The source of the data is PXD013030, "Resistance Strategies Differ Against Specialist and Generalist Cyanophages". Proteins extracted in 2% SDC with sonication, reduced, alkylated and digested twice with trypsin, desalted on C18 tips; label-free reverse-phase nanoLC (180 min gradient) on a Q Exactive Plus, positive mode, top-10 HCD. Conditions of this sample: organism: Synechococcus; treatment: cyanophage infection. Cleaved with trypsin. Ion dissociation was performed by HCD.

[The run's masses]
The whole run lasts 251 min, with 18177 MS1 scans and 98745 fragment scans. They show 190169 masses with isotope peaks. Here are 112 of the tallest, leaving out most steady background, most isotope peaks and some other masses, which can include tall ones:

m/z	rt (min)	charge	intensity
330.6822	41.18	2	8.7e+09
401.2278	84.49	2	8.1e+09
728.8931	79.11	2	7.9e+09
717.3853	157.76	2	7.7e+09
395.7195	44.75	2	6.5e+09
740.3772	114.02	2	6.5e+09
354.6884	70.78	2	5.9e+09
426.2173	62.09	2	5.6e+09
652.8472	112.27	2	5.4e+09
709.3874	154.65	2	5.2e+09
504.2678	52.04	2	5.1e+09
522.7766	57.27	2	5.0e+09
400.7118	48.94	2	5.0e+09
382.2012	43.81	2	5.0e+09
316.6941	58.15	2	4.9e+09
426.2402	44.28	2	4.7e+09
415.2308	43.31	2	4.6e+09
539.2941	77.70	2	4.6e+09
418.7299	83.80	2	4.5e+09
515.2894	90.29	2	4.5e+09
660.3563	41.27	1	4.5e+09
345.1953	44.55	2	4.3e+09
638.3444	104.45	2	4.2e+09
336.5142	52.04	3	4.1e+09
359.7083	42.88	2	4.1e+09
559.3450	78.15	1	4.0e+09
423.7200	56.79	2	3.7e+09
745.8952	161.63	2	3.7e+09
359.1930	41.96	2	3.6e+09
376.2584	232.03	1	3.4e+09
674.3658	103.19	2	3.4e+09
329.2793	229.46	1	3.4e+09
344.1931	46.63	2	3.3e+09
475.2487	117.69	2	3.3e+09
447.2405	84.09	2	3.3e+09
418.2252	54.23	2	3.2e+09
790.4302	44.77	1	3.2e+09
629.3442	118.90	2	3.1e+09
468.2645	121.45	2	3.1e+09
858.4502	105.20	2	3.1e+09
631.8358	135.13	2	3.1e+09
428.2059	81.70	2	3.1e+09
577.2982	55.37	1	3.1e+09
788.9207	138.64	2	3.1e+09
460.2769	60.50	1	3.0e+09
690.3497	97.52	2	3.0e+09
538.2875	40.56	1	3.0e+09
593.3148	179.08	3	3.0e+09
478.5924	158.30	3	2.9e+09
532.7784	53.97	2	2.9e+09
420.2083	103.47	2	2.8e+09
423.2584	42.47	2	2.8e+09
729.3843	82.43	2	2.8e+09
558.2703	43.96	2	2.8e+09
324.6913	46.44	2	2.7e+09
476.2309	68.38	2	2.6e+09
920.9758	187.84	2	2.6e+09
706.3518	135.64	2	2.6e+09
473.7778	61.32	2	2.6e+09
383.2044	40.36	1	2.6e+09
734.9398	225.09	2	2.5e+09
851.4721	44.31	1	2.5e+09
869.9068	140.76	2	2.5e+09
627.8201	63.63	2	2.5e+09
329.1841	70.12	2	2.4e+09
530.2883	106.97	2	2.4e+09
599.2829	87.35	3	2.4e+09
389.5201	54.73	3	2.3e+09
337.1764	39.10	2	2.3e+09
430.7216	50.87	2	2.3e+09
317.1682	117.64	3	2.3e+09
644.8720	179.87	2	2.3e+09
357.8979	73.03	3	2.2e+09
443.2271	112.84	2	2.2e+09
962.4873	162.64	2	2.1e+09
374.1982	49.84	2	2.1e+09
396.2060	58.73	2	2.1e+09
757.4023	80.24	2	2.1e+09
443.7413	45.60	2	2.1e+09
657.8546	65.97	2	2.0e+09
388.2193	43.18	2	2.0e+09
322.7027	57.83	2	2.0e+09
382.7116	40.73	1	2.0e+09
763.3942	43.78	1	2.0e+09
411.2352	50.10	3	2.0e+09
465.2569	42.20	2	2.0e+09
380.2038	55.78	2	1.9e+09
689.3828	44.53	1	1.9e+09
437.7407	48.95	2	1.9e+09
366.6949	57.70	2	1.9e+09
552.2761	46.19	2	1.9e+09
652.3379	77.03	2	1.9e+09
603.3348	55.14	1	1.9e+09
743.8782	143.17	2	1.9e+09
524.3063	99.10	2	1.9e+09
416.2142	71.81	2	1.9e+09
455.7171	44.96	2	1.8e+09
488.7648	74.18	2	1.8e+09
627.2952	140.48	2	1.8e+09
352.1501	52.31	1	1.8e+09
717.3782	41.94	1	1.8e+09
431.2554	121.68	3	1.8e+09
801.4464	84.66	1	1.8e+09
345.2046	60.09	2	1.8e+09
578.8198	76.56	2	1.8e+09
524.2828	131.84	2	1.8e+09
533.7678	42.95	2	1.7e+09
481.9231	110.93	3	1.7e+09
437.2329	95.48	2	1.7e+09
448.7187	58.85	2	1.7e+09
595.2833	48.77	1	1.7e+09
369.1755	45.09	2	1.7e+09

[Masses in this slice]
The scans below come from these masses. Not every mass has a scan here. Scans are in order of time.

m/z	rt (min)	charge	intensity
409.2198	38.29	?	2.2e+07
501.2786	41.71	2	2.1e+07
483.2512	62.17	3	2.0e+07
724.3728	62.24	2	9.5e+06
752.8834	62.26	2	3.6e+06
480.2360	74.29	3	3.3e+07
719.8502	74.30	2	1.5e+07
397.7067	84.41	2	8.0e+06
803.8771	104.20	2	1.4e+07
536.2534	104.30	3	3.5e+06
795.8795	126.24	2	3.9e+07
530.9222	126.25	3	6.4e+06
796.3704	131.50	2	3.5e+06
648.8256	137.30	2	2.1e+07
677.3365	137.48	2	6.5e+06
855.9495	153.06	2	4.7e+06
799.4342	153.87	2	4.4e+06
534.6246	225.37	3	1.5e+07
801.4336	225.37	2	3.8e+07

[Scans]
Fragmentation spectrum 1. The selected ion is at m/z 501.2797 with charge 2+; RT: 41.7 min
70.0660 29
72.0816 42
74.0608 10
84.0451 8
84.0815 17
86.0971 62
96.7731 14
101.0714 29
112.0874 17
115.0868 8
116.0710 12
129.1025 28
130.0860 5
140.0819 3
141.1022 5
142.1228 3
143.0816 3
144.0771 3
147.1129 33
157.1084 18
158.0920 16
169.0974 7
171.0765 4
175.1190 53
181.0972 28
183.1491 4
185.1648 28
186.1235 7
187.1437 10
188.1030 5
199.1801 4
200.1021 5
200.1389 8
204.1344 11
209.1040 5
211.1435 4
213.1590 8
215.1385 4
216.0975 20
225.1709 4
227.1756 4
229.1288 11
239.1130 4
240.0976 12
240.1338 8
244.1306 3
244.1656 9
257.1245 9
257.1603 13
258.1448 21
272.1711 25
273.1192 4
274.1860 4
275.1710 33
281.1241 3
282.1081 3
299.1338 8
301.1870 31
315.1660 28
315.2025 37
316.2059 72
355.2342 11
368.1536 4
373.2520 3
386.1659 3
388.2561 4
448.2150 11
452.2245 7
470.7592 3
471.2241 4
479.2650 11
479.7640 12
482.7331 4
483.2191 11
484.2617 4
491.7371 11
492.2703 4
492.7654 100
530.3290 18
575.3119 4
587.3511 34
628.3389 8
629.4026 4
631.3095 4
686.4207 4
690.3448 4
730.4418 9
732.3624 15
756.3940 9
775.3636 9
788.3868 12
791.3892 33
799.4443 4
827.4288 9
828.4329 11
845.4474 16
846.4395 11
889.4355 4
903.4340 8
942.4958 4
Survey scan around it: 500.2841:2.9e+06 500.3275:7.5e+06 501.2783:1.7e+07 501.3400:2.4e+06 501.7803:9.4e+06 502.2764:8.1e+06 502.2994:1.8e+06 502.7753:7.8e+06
Marked peaks: imm T (74.0608), imm E-H2O (84.0451), imm L/I (86.0971), imm Q (101.0714), imm R-NH3 (112.0874), y1-H2O (157.1084), y1-NH3 (158.0920), y1 (175.1190), y2-NH3 (229.1288), int EQQ-H2O (368.1536), int EQQ (386.1659), y4-H2O (484.2617), precursor-H2O^2+ (492.2703), precursor-NH3^2+ (492.7654), b5 (628.3389), y5 (631.3095), y6 (732.3624), b6 (756.3940), a7 (799.4443), b7 (827.4288), y7-NH3 (828.4329), y7 (845.4474)
Leading candidate: RITEQQAR
Chance of being right: 0.99
Other contenders: none in contention

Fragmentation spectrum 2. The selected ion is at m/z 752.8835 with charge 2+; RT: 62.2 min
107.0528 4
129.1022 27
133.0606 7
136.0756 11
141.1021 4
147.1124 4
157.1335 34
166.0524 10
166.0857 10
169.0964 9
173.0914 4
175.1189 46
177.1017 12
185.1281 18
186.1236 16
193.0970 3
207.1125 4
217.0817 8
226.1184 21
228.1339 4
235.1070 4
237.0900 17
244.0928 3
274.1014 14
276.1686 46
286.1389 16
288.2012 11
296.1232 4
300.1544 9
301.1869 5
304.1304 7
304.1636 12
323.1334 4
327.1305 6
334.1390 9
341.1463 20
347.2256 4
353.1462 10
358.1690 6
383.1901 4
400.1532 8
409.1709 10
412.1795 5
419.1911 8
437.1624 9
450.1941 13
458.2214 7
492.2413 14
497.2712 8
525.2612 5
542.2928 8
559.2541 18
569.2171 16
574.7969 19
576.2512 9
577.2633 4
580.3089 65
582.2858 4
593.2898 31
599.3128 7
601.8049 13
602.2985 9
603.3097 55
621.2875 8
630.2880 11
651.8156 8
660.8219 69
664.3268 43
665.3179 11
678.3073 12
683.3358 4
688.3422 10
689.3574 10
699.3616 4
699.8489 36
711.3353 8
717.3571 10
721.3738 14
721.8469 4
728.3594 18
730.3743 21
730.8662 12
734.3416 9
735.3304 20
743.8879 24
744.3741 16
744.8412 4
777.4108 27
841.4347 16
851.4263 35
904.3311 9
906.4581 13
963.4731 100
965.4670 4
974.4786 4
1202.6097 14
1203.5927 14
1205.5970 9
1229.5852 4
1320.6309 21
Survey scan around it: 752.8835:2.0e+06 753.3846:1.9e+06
Marked peaks: a2 (157.1335), int AT (173.0914), y1 (175.1189), b2 (185.1281), int SE (217.0817), y2 (276.1686), int IDG (286.1389), b3 (300.1544), int DGK(cam) (358.1690), y4 (492.2413), b5-NH3 (525.2612), b5 (542.2928), y10^2+ (574.7969), b6-NH3 (582.2858), y5 (593.2898), b6 (599.3128), y11^2+ (603.3097), y12-H2O^2+ (651.8156), y12^2+ (660.8219), y6 (664.3268), b7-NH3 (711.3353), y13^2+ (717.3571), b7 (728.3594), precursor-H2O^2+ (743.8879), precursor-NH3^2+ (744.3741), y7 (777.4108), b8 (841.4347), y8 (906.4581), y9 (963.4731), y11 (1205.5970), b12 (1229.5852), y12 (1320.6309)
Leading candidate: AIDGK(cam)GEIATSETR
Chance of being right: 0.90
Other contenders: none in contention

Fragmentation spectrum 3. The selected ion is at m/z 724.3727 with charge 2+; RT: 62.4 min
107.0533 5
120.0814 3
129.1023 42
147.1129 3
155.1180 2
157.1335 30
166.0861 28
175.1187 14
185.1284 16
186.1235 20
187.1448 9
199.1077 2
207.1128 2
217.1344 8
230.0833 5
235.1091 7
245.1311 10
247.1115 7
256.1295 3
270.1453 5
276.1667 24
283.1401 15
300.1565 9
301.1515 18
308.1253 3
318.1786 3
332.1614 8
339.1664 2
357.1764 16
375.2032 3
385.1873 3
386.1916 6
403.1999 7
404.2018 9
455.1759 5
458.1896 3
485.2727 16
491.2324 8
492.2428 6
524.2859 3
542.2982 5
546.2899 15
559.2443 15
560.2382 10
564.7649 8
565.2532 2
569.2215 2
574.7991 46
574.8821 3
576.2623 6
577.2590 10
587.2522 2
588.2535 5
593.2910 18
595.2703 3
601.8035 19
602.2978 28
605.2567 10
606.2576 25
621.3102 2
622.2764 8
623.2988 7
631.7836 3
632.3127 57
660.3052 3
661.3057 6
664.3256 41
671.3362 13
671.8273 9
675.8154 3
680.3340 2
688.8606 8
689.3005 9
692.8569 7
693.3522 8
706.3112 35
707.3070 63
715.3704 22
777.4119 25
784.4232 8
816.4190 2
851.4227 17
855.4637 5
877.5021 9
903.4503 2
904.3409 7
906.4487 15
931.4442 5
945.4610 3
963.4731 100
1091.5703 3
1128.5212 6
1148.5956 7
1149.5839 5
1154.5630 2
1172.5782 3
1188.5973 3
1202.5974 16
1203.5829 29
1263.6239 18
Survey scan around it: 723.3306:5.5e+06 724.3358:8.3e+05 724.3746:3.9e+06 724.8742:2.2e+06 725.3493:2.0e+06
Against scan 2, this peptide measures about 57.02 Da lighter. Recurring here: scan 2's y1, y2, y4, y5, y6, y7, y8 and y9. Moved by the same mass: scan 2's b5 to 485.2727, b6 to 542.2982, b7 to 671.3362, b8 to 784.4232, b12 to 1172.5782.
Marked peaks: a2 (157.1335), y1 (175.1187), b2 (185.1284), int GK (186.1235), y2 (276.1667), b3 (300.1565), int DGK (301.1515), b4-H2O (339.1664), b4 (357.1764), b5 (485.2727), y4 (492.2428), b6-H2O (524.2859), b6 (542.2982), y10^2+ (546.2899), y11^2+ (574.7991), y5-NH3 (576.2623), y5 (593.2910), y12-H2O^2+ (623.2988), y12^2+ (632.3127), y6 (664.3256), b7 (671.3362), y13-NH3^2+ (680.3340), y13^2+ (688.8606), precursor-H2O^2+ (715.3704), y7 (777.4119), b8 (784.4232), b9 (855.4637), y8 (906.4487), y9-H2O (945.4610), y9 (963.4731), y10 (1091.5703), y11 (1148.5956), b12-H2O (1154.5630), b12 (1172.5782), y12 (1263.6239)
Leading candidate: AIDGKGEIATSETR
Chance of being right: 0.99
Other contenders: none in contention

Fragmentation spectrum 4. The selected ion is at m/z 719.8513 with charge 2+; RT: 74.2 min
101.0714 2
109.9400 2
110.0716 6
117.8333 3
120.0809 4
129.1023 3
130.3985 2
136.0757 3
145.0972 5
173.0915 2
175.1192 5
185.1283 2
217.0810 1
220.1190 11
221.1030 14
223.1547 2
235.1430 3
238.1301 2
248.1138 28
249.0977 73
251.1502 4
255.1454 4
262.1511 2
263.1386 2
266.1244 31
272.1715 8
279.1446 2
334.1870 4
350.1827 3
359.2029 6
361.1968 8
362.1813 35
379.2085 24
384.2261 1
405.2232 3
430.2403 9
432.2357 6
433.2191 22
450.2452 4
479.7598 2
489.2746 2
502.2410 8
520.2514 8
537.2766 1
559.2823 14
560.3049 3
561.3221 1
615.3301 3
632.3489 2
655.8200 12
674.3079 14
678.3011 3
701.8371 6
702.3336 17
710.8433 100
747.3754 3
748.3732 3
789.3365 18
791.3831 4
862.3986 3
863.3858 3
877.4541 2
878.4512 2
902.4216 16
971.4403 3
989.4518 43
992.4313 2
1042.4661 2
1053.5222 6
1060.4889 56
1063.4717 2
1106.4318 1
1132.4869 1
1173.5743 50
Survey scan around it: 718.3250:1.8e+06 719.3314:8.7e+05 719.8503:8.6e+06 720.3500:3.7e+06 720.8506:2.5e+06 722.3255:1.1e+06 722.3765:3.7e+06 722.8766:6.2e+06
Marked peaks: a1 (101.0714), imm H (110.0716), y1 (175.1192), int LA (185.1283), int HL-CO (223.1547), a2 (238.1301), b2-H2O (248.1138), b2-NH3 (249.0977), int HL (251.1502), y2-NH3 (255.1454), b2 (266.1244), y2 (272.1715), y3 (359.2029), b3-H2O (361.1968), b3-NH3 (362.1813), b3 (379.2085), y4 (430.2403), b4-H2O (432.2357), b4-NH3 (433.2191), b4 (450.2452), b5-NH3 (520.2514), b5 (537.2766), y5 (559.2823), b6-H2O (632.3489), y12^2+ (655.8200), y6 (674.3079), precursor-H2O^2+ (710.8433), b7-H2O (747.3754), y7 (789.3365), b8-H2O (862.3986), b8-NH3 (863.3858), y8 (902.4216), y9-H2O (971.4403), y9 (989.4518), b9-NH3 (992.4313), y10 (1060.4889), b10-NH3 (1063.4717), y11 (1173.5743)
Leading candidate: QHLASLDDEASPR
Chance of being right: 0.99
Other contenders: none in contention

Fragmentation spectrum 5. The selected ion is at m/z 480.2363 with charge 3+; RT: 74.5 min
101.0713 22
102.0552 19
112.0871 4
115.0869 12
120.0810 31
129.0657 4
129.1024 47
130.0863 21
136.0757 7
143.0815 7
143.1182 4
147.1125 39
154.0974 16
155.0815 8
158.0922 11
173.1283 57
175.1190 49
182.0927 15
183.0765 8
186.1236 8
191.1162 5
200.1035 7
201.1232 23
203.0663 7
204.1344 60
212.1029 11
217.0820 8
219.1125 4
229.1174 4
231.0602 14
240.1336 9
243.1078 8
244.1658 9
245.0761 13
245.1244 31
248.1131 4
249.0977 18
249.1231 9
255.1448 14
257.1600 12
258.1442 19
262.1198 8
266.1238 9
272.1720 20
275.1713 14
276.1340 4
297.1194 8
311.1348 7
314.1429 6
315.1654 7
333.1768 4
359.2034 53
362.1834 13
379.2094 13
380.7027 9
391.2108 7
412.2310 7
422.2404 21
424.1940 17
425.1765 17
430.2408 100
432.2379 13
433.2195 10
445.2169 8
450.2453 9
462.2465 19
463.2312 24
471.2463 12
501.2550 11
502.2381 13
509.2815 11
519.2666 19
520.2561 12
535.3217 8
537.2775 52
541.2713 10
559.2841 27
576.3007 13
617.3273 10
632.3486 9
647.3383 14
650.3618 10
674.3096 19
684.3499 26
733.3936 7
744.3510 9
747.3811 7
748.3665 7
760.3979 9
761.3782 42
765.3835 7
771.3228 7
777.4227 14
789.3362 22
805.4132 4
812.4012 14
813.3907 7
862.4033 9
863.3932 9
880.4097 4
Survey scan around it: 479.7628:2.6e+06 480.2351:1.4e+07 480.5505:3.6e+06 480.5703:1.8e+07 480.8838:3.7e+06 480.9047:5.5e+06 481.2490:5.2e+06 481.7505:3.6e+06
Same neutral mass as scan 4, at another charge and at about the same time. The peaks in common include scan 4's b5, y1, y2, y3, y4, y5, y6 and y7.
Marked peaks: a1 (101.0713), imm E (102.0552), imm R-NH3 (112.0871), y1-NH3 (158.0922), y1 (175.1190), b2-H2O (248.1131), b2-NH3 (249.0977), y2-NH3 (255.1448), b2 (266.1238), y2 (272.1720), y3 (359.2034), b3-NH3 (362.1834), b3 (379.2094), y4-H2O (412.2310), y4 (430.2408), b4-H2O (432.2379), b4-NH3 (433.2195), b4 (450.2453), a5 (509.2815), b5-H2O (519.2666), b5-NH3 (520.2561), b5 (537.2775), y5-H2O (541.2713), y5 (559.2841), b6-H2O (632.3486), b6 (650.3618), y6 (674.3096), b7-H2O (747.3811), b7-NH3 (748.3665), b7 (765.3835), y7-H2O (771.3228), y7 (789.3362), b8-H2O (862.4033), b8-NH3 (863.3932), b8 (880.4097)
Leading candidate: QHLASLDDEASPR
Chance of being right: 0.99
Other contenders: none in contention

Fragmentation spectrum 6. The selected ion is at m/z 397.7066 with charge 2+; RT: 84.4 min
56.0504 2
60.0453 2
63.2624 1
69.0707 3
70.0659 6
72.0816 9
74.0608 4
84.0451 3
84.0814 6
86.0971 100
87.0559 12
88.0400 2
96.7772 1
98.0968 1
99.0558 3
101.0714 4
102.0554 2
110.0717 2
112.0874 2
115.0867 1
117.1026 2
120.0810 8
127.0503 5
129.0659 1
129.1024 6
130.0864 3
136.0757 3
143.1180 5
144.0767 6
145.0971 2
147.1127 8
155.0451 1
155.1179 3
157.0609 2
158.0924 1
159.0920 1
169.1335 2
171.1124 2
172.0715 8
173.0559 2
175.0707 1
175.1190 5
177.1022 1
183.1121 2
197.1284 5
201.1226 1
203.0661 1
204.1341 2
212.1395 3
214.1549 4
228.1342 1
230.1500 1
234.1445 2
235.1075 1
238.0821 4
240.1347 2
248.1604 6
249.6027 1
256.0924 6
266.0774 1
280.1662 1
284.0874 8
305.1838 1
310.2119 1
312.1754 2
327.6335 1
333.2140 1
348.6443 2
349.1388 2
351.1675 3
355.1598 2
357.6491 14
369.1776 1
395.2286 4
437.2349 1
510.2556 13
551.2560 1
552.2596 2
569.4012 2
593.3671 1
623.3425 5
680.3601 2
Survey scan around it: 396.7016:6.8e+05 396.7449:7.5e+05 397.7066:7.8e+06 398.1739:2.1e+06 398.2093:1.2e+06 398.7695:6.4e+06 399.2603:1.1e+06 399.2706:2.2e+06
Marked peaks: imm T (74.0608), imm K-NH3 (84.0814), imm L/I (86.0971), a1 (87.0559), imm D (88.0400), imm F (120.0810), y1-H2O (129.1024), y1-NH3 (130.0864), int GL-CO (143.1180), a2 (144.0767), y1 (147.1127), int GL (171.1124), b2 (172.0715), y2-H2O (230.1500), y2 (248.1604), y5^2+ (312.1754), y3 (395.2286), y4 (510.2556), y5 (623.3425), y6 (680.3601)
Leading candidate: (cam)-GGLDFTK
Chance of being right: 0.85
Other contenders: none in contention

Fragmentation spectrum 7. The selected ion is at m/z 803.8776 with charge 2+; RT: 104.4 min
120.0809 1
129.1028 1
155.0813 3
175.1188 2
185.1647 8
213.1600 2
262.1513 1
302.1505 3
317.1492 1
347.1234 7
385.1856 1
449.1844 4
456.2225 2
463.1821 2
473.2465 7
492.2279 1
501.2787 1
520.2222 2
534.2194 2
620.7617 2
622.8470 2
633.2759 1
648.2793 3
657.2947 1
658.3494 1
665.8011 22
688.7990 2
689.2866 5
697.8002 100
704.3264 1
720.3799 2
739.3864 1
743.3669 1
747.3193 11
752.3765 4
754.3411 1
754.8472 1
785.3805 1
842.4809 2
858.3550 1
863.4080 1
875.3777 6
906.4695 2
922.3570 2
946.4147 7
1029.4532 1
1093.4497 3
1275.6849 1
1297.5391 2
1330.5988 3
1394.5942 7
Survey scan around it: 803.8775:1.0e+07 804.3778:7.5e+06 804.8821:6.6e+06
Marked peaks: imm F (120.0809), int PG (155.0813), y1 (175.1188), a2 (185.1647), b2 (213.1600), y2 (262.1513), int PGF (302.1505), int PGFM(ox) (449.1844), y4-NH3 (456.2225), y4 (473.2465), int PGFM(ox)A (520.2222), y11^2+ (620.7617), y5 (633.2759), int PGFM(ox)AQ (648.2793), y13-CH4SO^2+ (665.8011), y13-H2O^2+ (688.7990), y13-NH3^2+ (689.2866), y13^2+ (697.8002), y7 (747.3193), y14^2+ (754.3411), y14^2+ iso1 (754.8472), y8-NH3 (858.3550), y8 (875.3777), y9 (946.4147), y10-CH4SO (1029.4532), y10 (1093.4497), y12 (1297.5391), y13-CH4SO (1330.5988), y13 (1394.5942)
Leading candidate: VIPGFM(ox)AQGGC(cam)PNSR
Chance of being right: 0.99
Other contenders: none in contention

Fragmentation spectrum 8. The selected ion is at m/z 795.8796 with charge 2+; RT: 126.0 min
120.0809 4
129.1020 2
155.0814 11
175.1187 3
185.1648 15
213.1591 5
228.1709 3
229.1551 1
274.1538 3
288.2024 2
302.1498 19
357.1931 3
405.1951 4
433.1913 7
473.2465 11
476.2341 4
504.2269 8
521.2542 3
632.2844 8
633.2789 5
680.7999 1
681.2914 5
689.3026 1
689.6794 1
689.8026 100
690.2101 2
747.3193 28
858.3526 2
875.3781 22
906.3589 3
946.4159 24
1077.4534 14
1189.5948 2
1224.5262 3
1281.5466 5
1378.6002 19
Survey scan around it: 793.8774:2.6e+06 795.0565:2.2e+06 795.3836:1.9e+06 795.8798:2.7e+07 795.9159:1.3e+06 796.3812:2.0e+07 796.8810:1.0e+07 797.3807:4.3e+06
Compared with scan 7, the neutral mass is about 16.00 Da lighter. Recurring here: scan 7's b2, y1, y4, y5, y7, y8 and y9. Moved by the same mass, divided by the ion's charge: that scan's y10 to 1077.4534, y12 to 1281.5466, y13 to 1378.6002, y13^2+ to 689.8026.
Marked peaks: imm F (120.0809), int PG (155.0814), y1 (175.1187), a2 (185.1648), b2 (213.1591), int PGF (302.1498), int PGFM (433.1913), y4 (473.2465), int PGFMA (504.2269), int PGFMAQ (632.2844), y5 (633.2789), y13-H2O^2+ (680.7999), y13-NH3^2+ (681.2914), y13^2+ (689.8026), y7 (747.3193), y8-NH3 (858.3526), y8 (875.3781), y9 (946.4159), y10 (1077.4534), y11 (1224.5262), y12 (1281.5466), y13 (1378.6002)
Leading candidate: VIPGFMAQGGC(cam)PNSR
Chance of being right: 0.99
Other contenders: none in contention

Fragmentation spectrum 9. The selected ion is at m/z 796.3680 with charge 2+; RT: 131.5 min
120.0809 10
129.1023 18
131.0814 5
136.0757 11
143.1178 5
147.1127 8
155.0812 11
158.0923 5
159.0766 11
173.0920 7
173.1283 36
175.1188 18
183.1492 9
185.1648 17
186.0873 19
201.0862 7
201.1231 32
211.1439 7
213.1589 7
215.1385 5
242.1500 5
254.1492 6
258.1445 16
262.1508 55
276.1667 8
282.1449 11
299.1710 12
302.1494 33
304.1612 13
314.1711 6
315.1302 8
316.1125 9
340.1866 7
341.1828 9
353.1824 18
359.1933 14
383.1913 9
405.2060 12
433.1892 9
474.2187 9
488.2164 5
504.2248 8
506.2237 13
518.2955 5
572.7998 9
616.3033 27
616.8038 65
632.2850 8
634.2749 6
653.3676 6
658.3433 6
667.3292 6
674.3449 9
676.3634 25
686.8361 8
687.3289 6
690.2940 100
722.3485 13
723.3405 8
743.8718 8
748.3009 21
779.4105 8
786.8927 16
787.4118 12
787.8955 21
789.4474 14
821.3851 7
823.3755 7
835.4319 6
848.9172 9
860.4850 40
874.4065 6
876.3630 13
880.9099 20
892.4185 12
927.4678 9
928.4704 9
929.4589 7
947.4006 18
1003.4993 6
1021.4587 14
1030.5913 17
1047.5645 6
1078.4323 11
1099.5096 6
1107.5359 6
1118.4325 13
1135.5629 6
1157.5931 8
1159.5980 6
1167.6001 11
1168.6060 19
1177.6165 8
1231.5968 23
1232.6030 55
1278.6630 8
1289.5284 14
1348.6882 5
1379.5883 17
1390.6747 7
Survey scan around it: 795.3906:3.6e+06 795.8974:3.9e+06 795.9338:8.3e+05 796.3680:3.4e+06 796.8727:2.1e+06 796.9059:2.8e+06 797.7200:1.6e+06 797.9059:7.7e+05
Against scan 8, the neutral mass is about 0.98 Da heavier. Shared peaks include that scan's b2 and y1. Moved by the same mass: that scan's y7 to 748.3009, y8 to 876.3630, y9 to 947.4006, y10 to 1078.4323, y13 to 1379.5883.
Marked peaks: imm F (120.0809), y1-NH3 (158.0923), y1 (175.1188), a2 (185.1648), b2 (213.1589), y2 (262.1508), int PGF (302.1494), int PGFM (433.1892), int PGFMA (504.2248), int PGFMAQ (632.2850), y13^2+ (690.2940), y7 (748.3009), y8 (876.3630), y9 (947.4006), y10 (1078.4323), y13 (1379.5883)
Leading candidate: VIPGFMAQGGC(cam)PN(deam)SR
Chance of being right: 0.99
Other contenders: none in contention

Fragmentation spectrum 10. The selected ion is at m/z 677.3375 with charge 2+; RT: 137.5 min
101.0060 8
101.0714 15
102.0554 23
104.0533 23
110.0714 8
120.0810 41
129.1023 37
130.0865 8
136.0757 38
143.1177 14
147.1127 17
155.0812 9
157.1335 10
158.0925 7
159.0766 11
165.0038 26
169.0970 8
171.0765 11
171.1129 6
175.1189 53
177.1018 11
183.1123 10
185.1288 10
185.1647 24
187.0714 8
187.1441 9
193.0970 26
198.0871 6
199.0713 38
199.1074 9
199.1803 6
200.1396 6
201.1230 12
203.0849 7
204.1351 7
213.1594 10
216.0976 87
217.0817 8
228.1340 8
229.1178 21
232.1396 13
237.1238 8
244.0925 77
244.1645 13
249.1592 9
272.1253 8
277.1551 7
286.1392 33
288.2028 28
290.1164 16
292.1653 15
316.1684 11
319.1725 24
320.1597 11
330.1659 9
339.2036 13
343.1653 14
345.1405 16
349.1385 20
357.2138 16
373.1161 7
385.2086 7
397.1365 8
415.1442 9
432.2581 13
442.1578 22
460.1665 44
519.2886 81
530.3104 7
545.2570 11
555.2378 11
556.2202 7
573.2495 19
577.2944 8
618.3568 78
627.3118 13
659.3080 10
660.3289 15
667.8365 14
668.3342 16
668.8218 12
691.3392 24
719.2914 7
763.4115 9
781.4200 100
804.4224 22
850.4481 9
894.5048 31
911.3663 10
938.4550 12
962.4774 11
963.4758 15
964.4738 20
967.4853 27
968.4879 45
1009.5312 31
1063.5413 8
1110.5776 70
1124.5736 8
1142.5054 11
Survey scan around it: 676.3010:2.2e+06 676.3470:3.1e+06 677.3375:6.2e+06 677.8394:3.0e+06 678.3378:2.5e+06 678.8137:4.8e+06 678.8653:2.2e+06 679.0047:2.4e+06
Marked peaks: imm E (102.0554), imm Y (136.0757), y1-NH3 (158.0925), y1 (175.1189), int SL-H2O (183.1123), int TD-H2O (199.0713), int SL (201.1230), a2 (216.0976), int TD (217.0817), int DL (229.1178), y2 (232.1396), b2 (244.0925), int LY-CO (249.1592), int LY (277.1551), y3 (319.1725), int TDL (330.1659), b3 (345.1405), y4 (432.2581), b4-H2O (442.1578), b4 (460.1665), y5 (519.2886), a5 (545.2570), b5-H2O (555.2378), b5 (573.2495), y6 (618.3568), precursor-H2O^2+ (668.3342), precursor-NH3^2+ (668.8218), y7-H2O (763.4115), y7 (781.4200), y8 (894.5048), y9 (1009.5312), y10 (1110.5776)
Leading candidate: (cam)-GETDLYVSLSGR
Chance of being right: 0.60
Other contenders: GE(cam)TDLYVSLSGR [0.10]

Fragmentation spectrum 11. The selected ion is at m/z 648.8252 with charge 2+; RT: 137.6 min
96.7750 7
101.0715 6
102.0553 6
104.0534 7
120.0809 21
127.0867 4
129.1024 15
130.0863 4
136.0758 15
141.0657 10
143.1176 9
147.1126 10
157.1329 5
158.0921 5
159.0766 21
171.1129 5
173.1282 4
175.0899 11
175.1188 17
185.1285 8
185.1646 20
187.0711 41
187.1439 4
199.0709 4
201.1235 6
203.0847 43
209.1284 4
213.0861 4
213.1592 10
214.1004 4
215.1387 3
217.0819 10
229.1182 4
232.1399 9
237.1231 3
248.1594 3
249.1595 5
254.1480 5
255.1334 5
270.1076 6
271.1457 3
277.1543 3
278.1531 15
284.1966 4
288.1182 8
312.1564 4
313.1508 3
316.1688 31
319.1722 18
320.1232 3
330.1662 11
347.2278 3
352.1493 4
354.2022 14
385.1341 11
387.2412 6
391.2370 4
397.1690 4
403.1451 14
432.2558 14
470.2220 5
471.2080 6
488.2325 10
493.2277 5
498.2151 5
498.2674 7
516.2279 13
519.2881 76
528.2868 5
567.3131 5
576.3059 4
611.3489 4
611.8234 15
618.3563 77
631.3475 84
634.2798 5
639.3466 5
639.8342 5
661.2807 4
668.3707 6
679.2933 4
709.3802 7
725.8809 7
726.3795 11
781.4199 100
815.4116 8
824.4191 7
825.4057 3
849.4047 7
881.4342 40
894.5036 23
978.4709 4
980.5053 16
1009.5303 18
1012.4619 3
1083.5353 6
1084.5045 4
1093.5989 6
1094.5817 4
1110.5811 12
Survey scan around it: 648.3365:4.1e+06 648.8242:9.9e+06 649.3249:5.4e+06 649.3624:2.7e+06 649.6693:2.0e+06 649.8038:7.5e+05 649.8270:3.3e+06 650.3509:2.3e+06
Marked peaks: imm E (102.0553), imm Y (136.0758), y1-NH3 (158.0921), a2 (159.0766), int SL-CO (173.1282), y1 (175.1188), b2 (187.0711), int TD-H2O (199.0709), int SL (201.1235), int TD (217.0819), int DL (229.1182), y2 (232.1399), int LY-CO (249.1595), b3-H2O (270.1076), int LY (277.1543), b3 (288.1182), int TDL-H2O (312.1564), y3 (319.1722), int TDL (330.1662), b4-H2O (385.1341), b4 (403.1451), y4 (432.2558), a5 (488.2325), int TDLY (493.2277), b5-H2O (498.2151), b5 (516.2279), y5 (519.2881), y6 (618.3563), b6-H2O (661.2807), b6 (679.2933), y7 (781.4199), y8 (894.5036), b9 (978.4709), y9 (1009.5303), y10 (1110.5811)
Leading candidate: GETDLYVSLSGR
Chance of being right: 0.99
Other contenders: none in contention

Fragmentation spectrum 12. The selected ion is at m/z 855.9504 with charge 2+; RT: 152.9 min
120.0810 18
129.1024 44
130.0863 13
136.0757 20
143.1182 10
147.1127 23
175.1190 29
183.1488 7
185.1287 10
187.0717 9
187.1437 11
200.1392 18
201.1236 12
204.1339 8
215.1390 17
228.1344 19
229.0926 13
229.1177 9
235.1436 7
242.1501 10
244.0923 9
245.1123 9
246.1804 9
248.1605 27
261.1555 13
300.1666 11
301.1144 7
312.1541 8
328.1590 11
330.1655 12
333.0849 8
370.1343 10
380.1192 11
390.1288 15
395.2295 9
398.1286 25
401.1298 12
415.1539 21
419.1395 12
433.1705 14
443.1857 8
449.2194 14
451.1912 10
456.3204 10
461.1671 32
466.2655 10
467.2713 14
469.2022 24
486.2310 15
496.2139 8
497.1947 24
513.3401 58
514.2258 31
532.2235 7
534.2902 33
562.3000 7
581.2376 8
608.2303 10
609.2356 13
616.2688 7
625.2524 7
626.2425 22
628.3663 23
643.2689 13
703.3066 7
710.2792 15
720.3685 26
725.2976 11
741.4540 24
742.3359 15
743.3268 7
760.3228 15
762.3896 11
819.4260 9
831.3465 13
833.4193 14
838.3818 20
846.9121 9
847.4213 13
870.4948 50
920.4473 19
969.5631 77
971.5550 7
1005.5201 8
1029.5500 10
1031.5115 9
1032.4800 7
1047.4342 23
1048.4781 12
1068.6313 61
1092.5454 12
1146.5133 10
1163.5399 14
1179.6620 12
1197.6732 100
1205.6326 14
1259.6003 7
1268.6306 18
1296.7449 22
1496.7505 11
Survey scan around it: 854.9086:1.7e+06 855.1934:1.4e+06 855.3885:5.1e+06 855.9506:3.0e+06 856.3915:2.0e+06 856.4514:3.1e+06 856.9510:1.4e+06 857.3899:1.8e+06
Marked peaks: y1-H2O (129.1024), y1-NH3 (130.0863), y1 (147.1127), b2 (187.0717), int VE-CO (201.1236), int GGN (229.0926), int VE (229.1177), b3 (244.0923), y2 (246.1804), b4 (301.1144), int GGNV (328.1590), b5-NH3 (398.1286), b5 (415.1539), y4 (456.3204), a6 (486.2310), b6-H2O (496.2139), b6-NH3 (497.1947), y5 (513.3401), b6 (514.2258), b7-H2O (625.2524), b7-NH3 (626.2425), y6 (628.3663), b7 (643.2689), y7 (741.4540), b8 (742.3359), y8 (870.4948), y9 (969.5631), y10 (1068.6313), y11-H2O (1179.6620), y11 (1197.6732), y12 (1296.7449)
Leading candidate: ADGGNVEVVELDGPIVK
Chance of being right: 0.99
Other contenders: none in contention

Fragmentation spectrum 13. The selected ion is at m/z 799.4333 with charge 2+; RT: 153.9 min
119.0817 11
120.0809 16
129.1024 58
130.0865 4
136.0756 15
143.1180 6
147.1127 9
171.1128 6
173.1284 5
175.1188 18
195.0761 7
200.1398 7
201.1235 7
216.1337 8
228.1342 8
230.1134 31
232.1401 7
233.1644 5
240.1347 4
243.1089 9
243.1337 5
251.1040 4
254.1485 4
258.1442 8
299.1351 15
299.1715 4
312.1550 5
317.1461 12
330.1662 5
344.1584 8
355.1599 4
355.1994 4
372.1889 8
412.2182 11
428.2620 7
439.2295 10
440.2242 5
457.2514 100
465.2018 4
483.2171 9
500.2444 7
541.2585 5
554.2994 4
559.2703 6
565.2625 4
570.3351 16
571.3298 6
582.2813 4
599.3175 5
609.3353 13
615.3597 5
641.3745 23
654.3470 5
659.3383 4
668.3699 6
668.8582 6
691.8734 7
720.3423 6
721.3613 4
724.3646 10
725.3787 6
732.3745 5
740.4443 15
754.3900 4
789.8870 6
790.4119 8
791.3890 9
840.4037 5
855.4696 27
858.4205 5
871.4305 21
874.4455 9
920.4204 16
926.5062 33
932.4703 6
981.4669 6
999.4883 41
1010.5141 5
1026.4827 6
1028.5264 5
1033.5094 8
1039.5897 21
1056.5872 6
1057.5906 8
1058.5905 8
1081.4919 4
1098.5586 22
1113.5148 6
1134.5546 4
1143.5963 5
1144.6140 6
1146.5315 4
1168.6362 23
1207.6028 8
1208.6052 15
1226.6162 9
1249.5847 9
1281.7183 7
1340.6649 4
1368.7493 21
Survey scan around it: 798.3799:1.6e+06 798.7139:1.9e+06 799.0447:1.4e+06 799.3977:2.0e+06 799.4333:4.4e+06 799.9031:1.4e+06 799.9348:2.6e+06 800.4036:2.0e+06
Marked peaks: int VA-CO (143.1180), int VA (171.1128), int SI-CO (173.1284), y1 (175.1188), int SI (201.1235), b2 (230.1134), y2 (232.1401), int IE (243.1337), b3-H2O (299.1351), int SIE-H2O (312.1550), b3 (317.1461), int SIE (330.1662), b4-H2O (412.2182), y4-NH3 (440.2242), y4 (457.2514), b5-H2O (541.2585), b5 (559.2703), y5 (570.3351), y6 (641.3745), b6-H2O (654.3470), b7-H2O (725.3787), y7 (740.4443), b8-H2O (840.4037), y8 (855.4696), b8 (858.4205), y9 (926.5062), b10-H2O (1010.5141), b10 (1028.5264), y10 (1039.5897), y11 (1168.6362), y12 (1281.7183), y13 (1368.7493)
Leading candidate: TQSIELADVAIPQGR
Chance of being right: 0.99
Other contenders: none in contention

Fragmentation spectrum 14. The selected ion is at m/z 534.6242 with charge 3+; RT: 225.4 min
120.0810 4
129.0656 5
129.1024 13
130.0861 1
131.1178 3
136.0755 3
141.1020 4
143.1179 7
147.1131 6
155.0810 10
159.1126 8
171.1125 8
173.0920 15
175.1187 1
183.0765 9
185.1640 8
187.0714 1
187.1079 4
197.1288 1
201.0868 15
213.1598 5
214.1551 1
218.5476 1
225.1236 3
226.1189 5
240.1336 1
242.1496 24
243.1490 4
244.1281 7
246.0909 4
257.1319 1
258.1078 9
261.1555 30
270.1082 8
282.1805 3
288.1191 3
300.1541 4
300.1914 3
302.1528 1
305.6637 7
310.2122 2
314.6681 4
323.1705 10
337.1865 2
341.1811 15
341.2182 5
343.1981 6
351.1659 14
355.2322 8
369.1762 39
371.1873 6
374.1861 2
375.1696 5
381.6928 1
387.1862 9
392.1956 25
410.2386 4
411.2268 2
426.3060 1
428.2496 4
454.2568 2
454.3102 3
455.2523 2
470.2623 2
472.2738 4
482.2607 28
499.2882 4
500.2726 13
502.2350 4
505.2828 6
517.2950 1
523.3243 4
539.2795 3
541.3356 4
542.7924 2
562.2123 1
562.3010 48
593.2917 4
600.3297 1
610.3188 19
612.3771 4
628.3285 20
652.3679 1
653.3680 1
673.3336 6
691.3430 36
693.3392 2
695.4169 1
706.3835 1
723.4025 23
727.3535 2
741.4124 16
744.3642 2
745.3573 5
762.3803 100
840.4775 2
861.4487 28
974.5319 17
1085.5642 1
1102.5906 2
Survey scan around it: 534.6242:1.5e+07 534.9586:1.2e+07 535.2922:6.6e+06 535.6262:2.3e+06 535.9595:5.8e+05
Marked peaks: y1-H2O (129.1024), y1-NH3 (130.0861), int VA-CO (143.1179), y1 (147.1131), int SV-CO (159.1126), int VA (171.1125), a2 (173.0920), b2-H2O (183.0765), int VL-CO (185.1640), int EG (187.0714), int SV (187.1079), b2 (201.0868), int VL (213.1598), int LQ-CO (214.1551), int LQ (242.1496), y2-NH3 (244.1281), int MN (246.0909), int AEG (258.1078), y2 (261.1555), b3-H2O (270.1082), int SVL-H2O (282.1805), b3 (288.1191), int VAE (300.1541), int SVL (300.1914), int GLM (302.1528), int VLQ (341.2182), int LQL (355.2322), b4-H2O (369.1762), y3-H2O (374.1861), y3-NH3 (375.1696), y7^2+ (381.6928), b4 (387.1862), y3 (392.1956), int SVLQ (428.2496), a5 (472.2738), b5-H2O (482.2607), b5 (500.2726), y4 (505.2828), y10-H2O^2+ (542.7924), y5 (562.3010), a6 (600.3297), b6-H2O (610.3188), b6 (628.3285), y6-H2O (673.3336), y6 (691.3430), b7-H2O (723.4025), b7 (741.4124), y7-H2O (744.3642), y7-NH3 (745.3573), y7 (762.3803), b8 (840.4775), y8 (861.4487), y9 (974.5319), y10-NH3 (1085.5642), y10 (1102.5906)
Leading candidate: EASVLQLVAEGLMNK
Chance of being right: 0.99
Other contenders: none in contention

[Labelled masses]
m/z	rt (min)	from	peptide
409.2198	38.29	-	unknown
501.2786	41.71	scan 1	RITEQQAR
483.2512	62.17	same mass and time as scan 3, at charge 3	AIDGKGEIATSETR
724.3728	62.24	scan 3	AIDGKGEIATSETR
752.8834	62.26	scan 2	AIDGK(cam)GEIATSETR
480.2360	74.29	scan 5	QHLASLDDEASPR
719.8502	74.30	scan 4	QHLASLDDEASPR
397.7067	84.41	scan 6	(cam)-GGLDFTK
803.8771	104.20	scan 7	VIPGFM(ox)AQGGC(cam)PNSR
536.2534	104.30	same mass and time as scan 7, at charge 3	VIPGFM(ox)AQGGC(cam)PNSR
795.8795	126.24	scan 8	VIPGFMAQGGC(cam)PNSR
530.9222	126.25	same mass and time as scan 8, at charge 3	VIPGFMAQGGC(cam)PNSR
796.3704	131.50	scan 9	VIPGFMAQGGC(cam)PN(deam)SR
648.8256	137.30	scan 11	GETDLYVSLSGR
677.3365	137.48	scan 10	(cam)-GETDLYVSLSGR (uncertain)
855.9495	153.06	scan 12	ADGGNVEVVELDGPIVK
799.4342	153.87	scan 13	TQSIELADVAIPQGR
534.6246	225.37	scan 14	EASVLQLVAEGLMNK
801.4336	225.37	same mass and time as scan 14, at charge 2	EASVLQLVAEGLMNK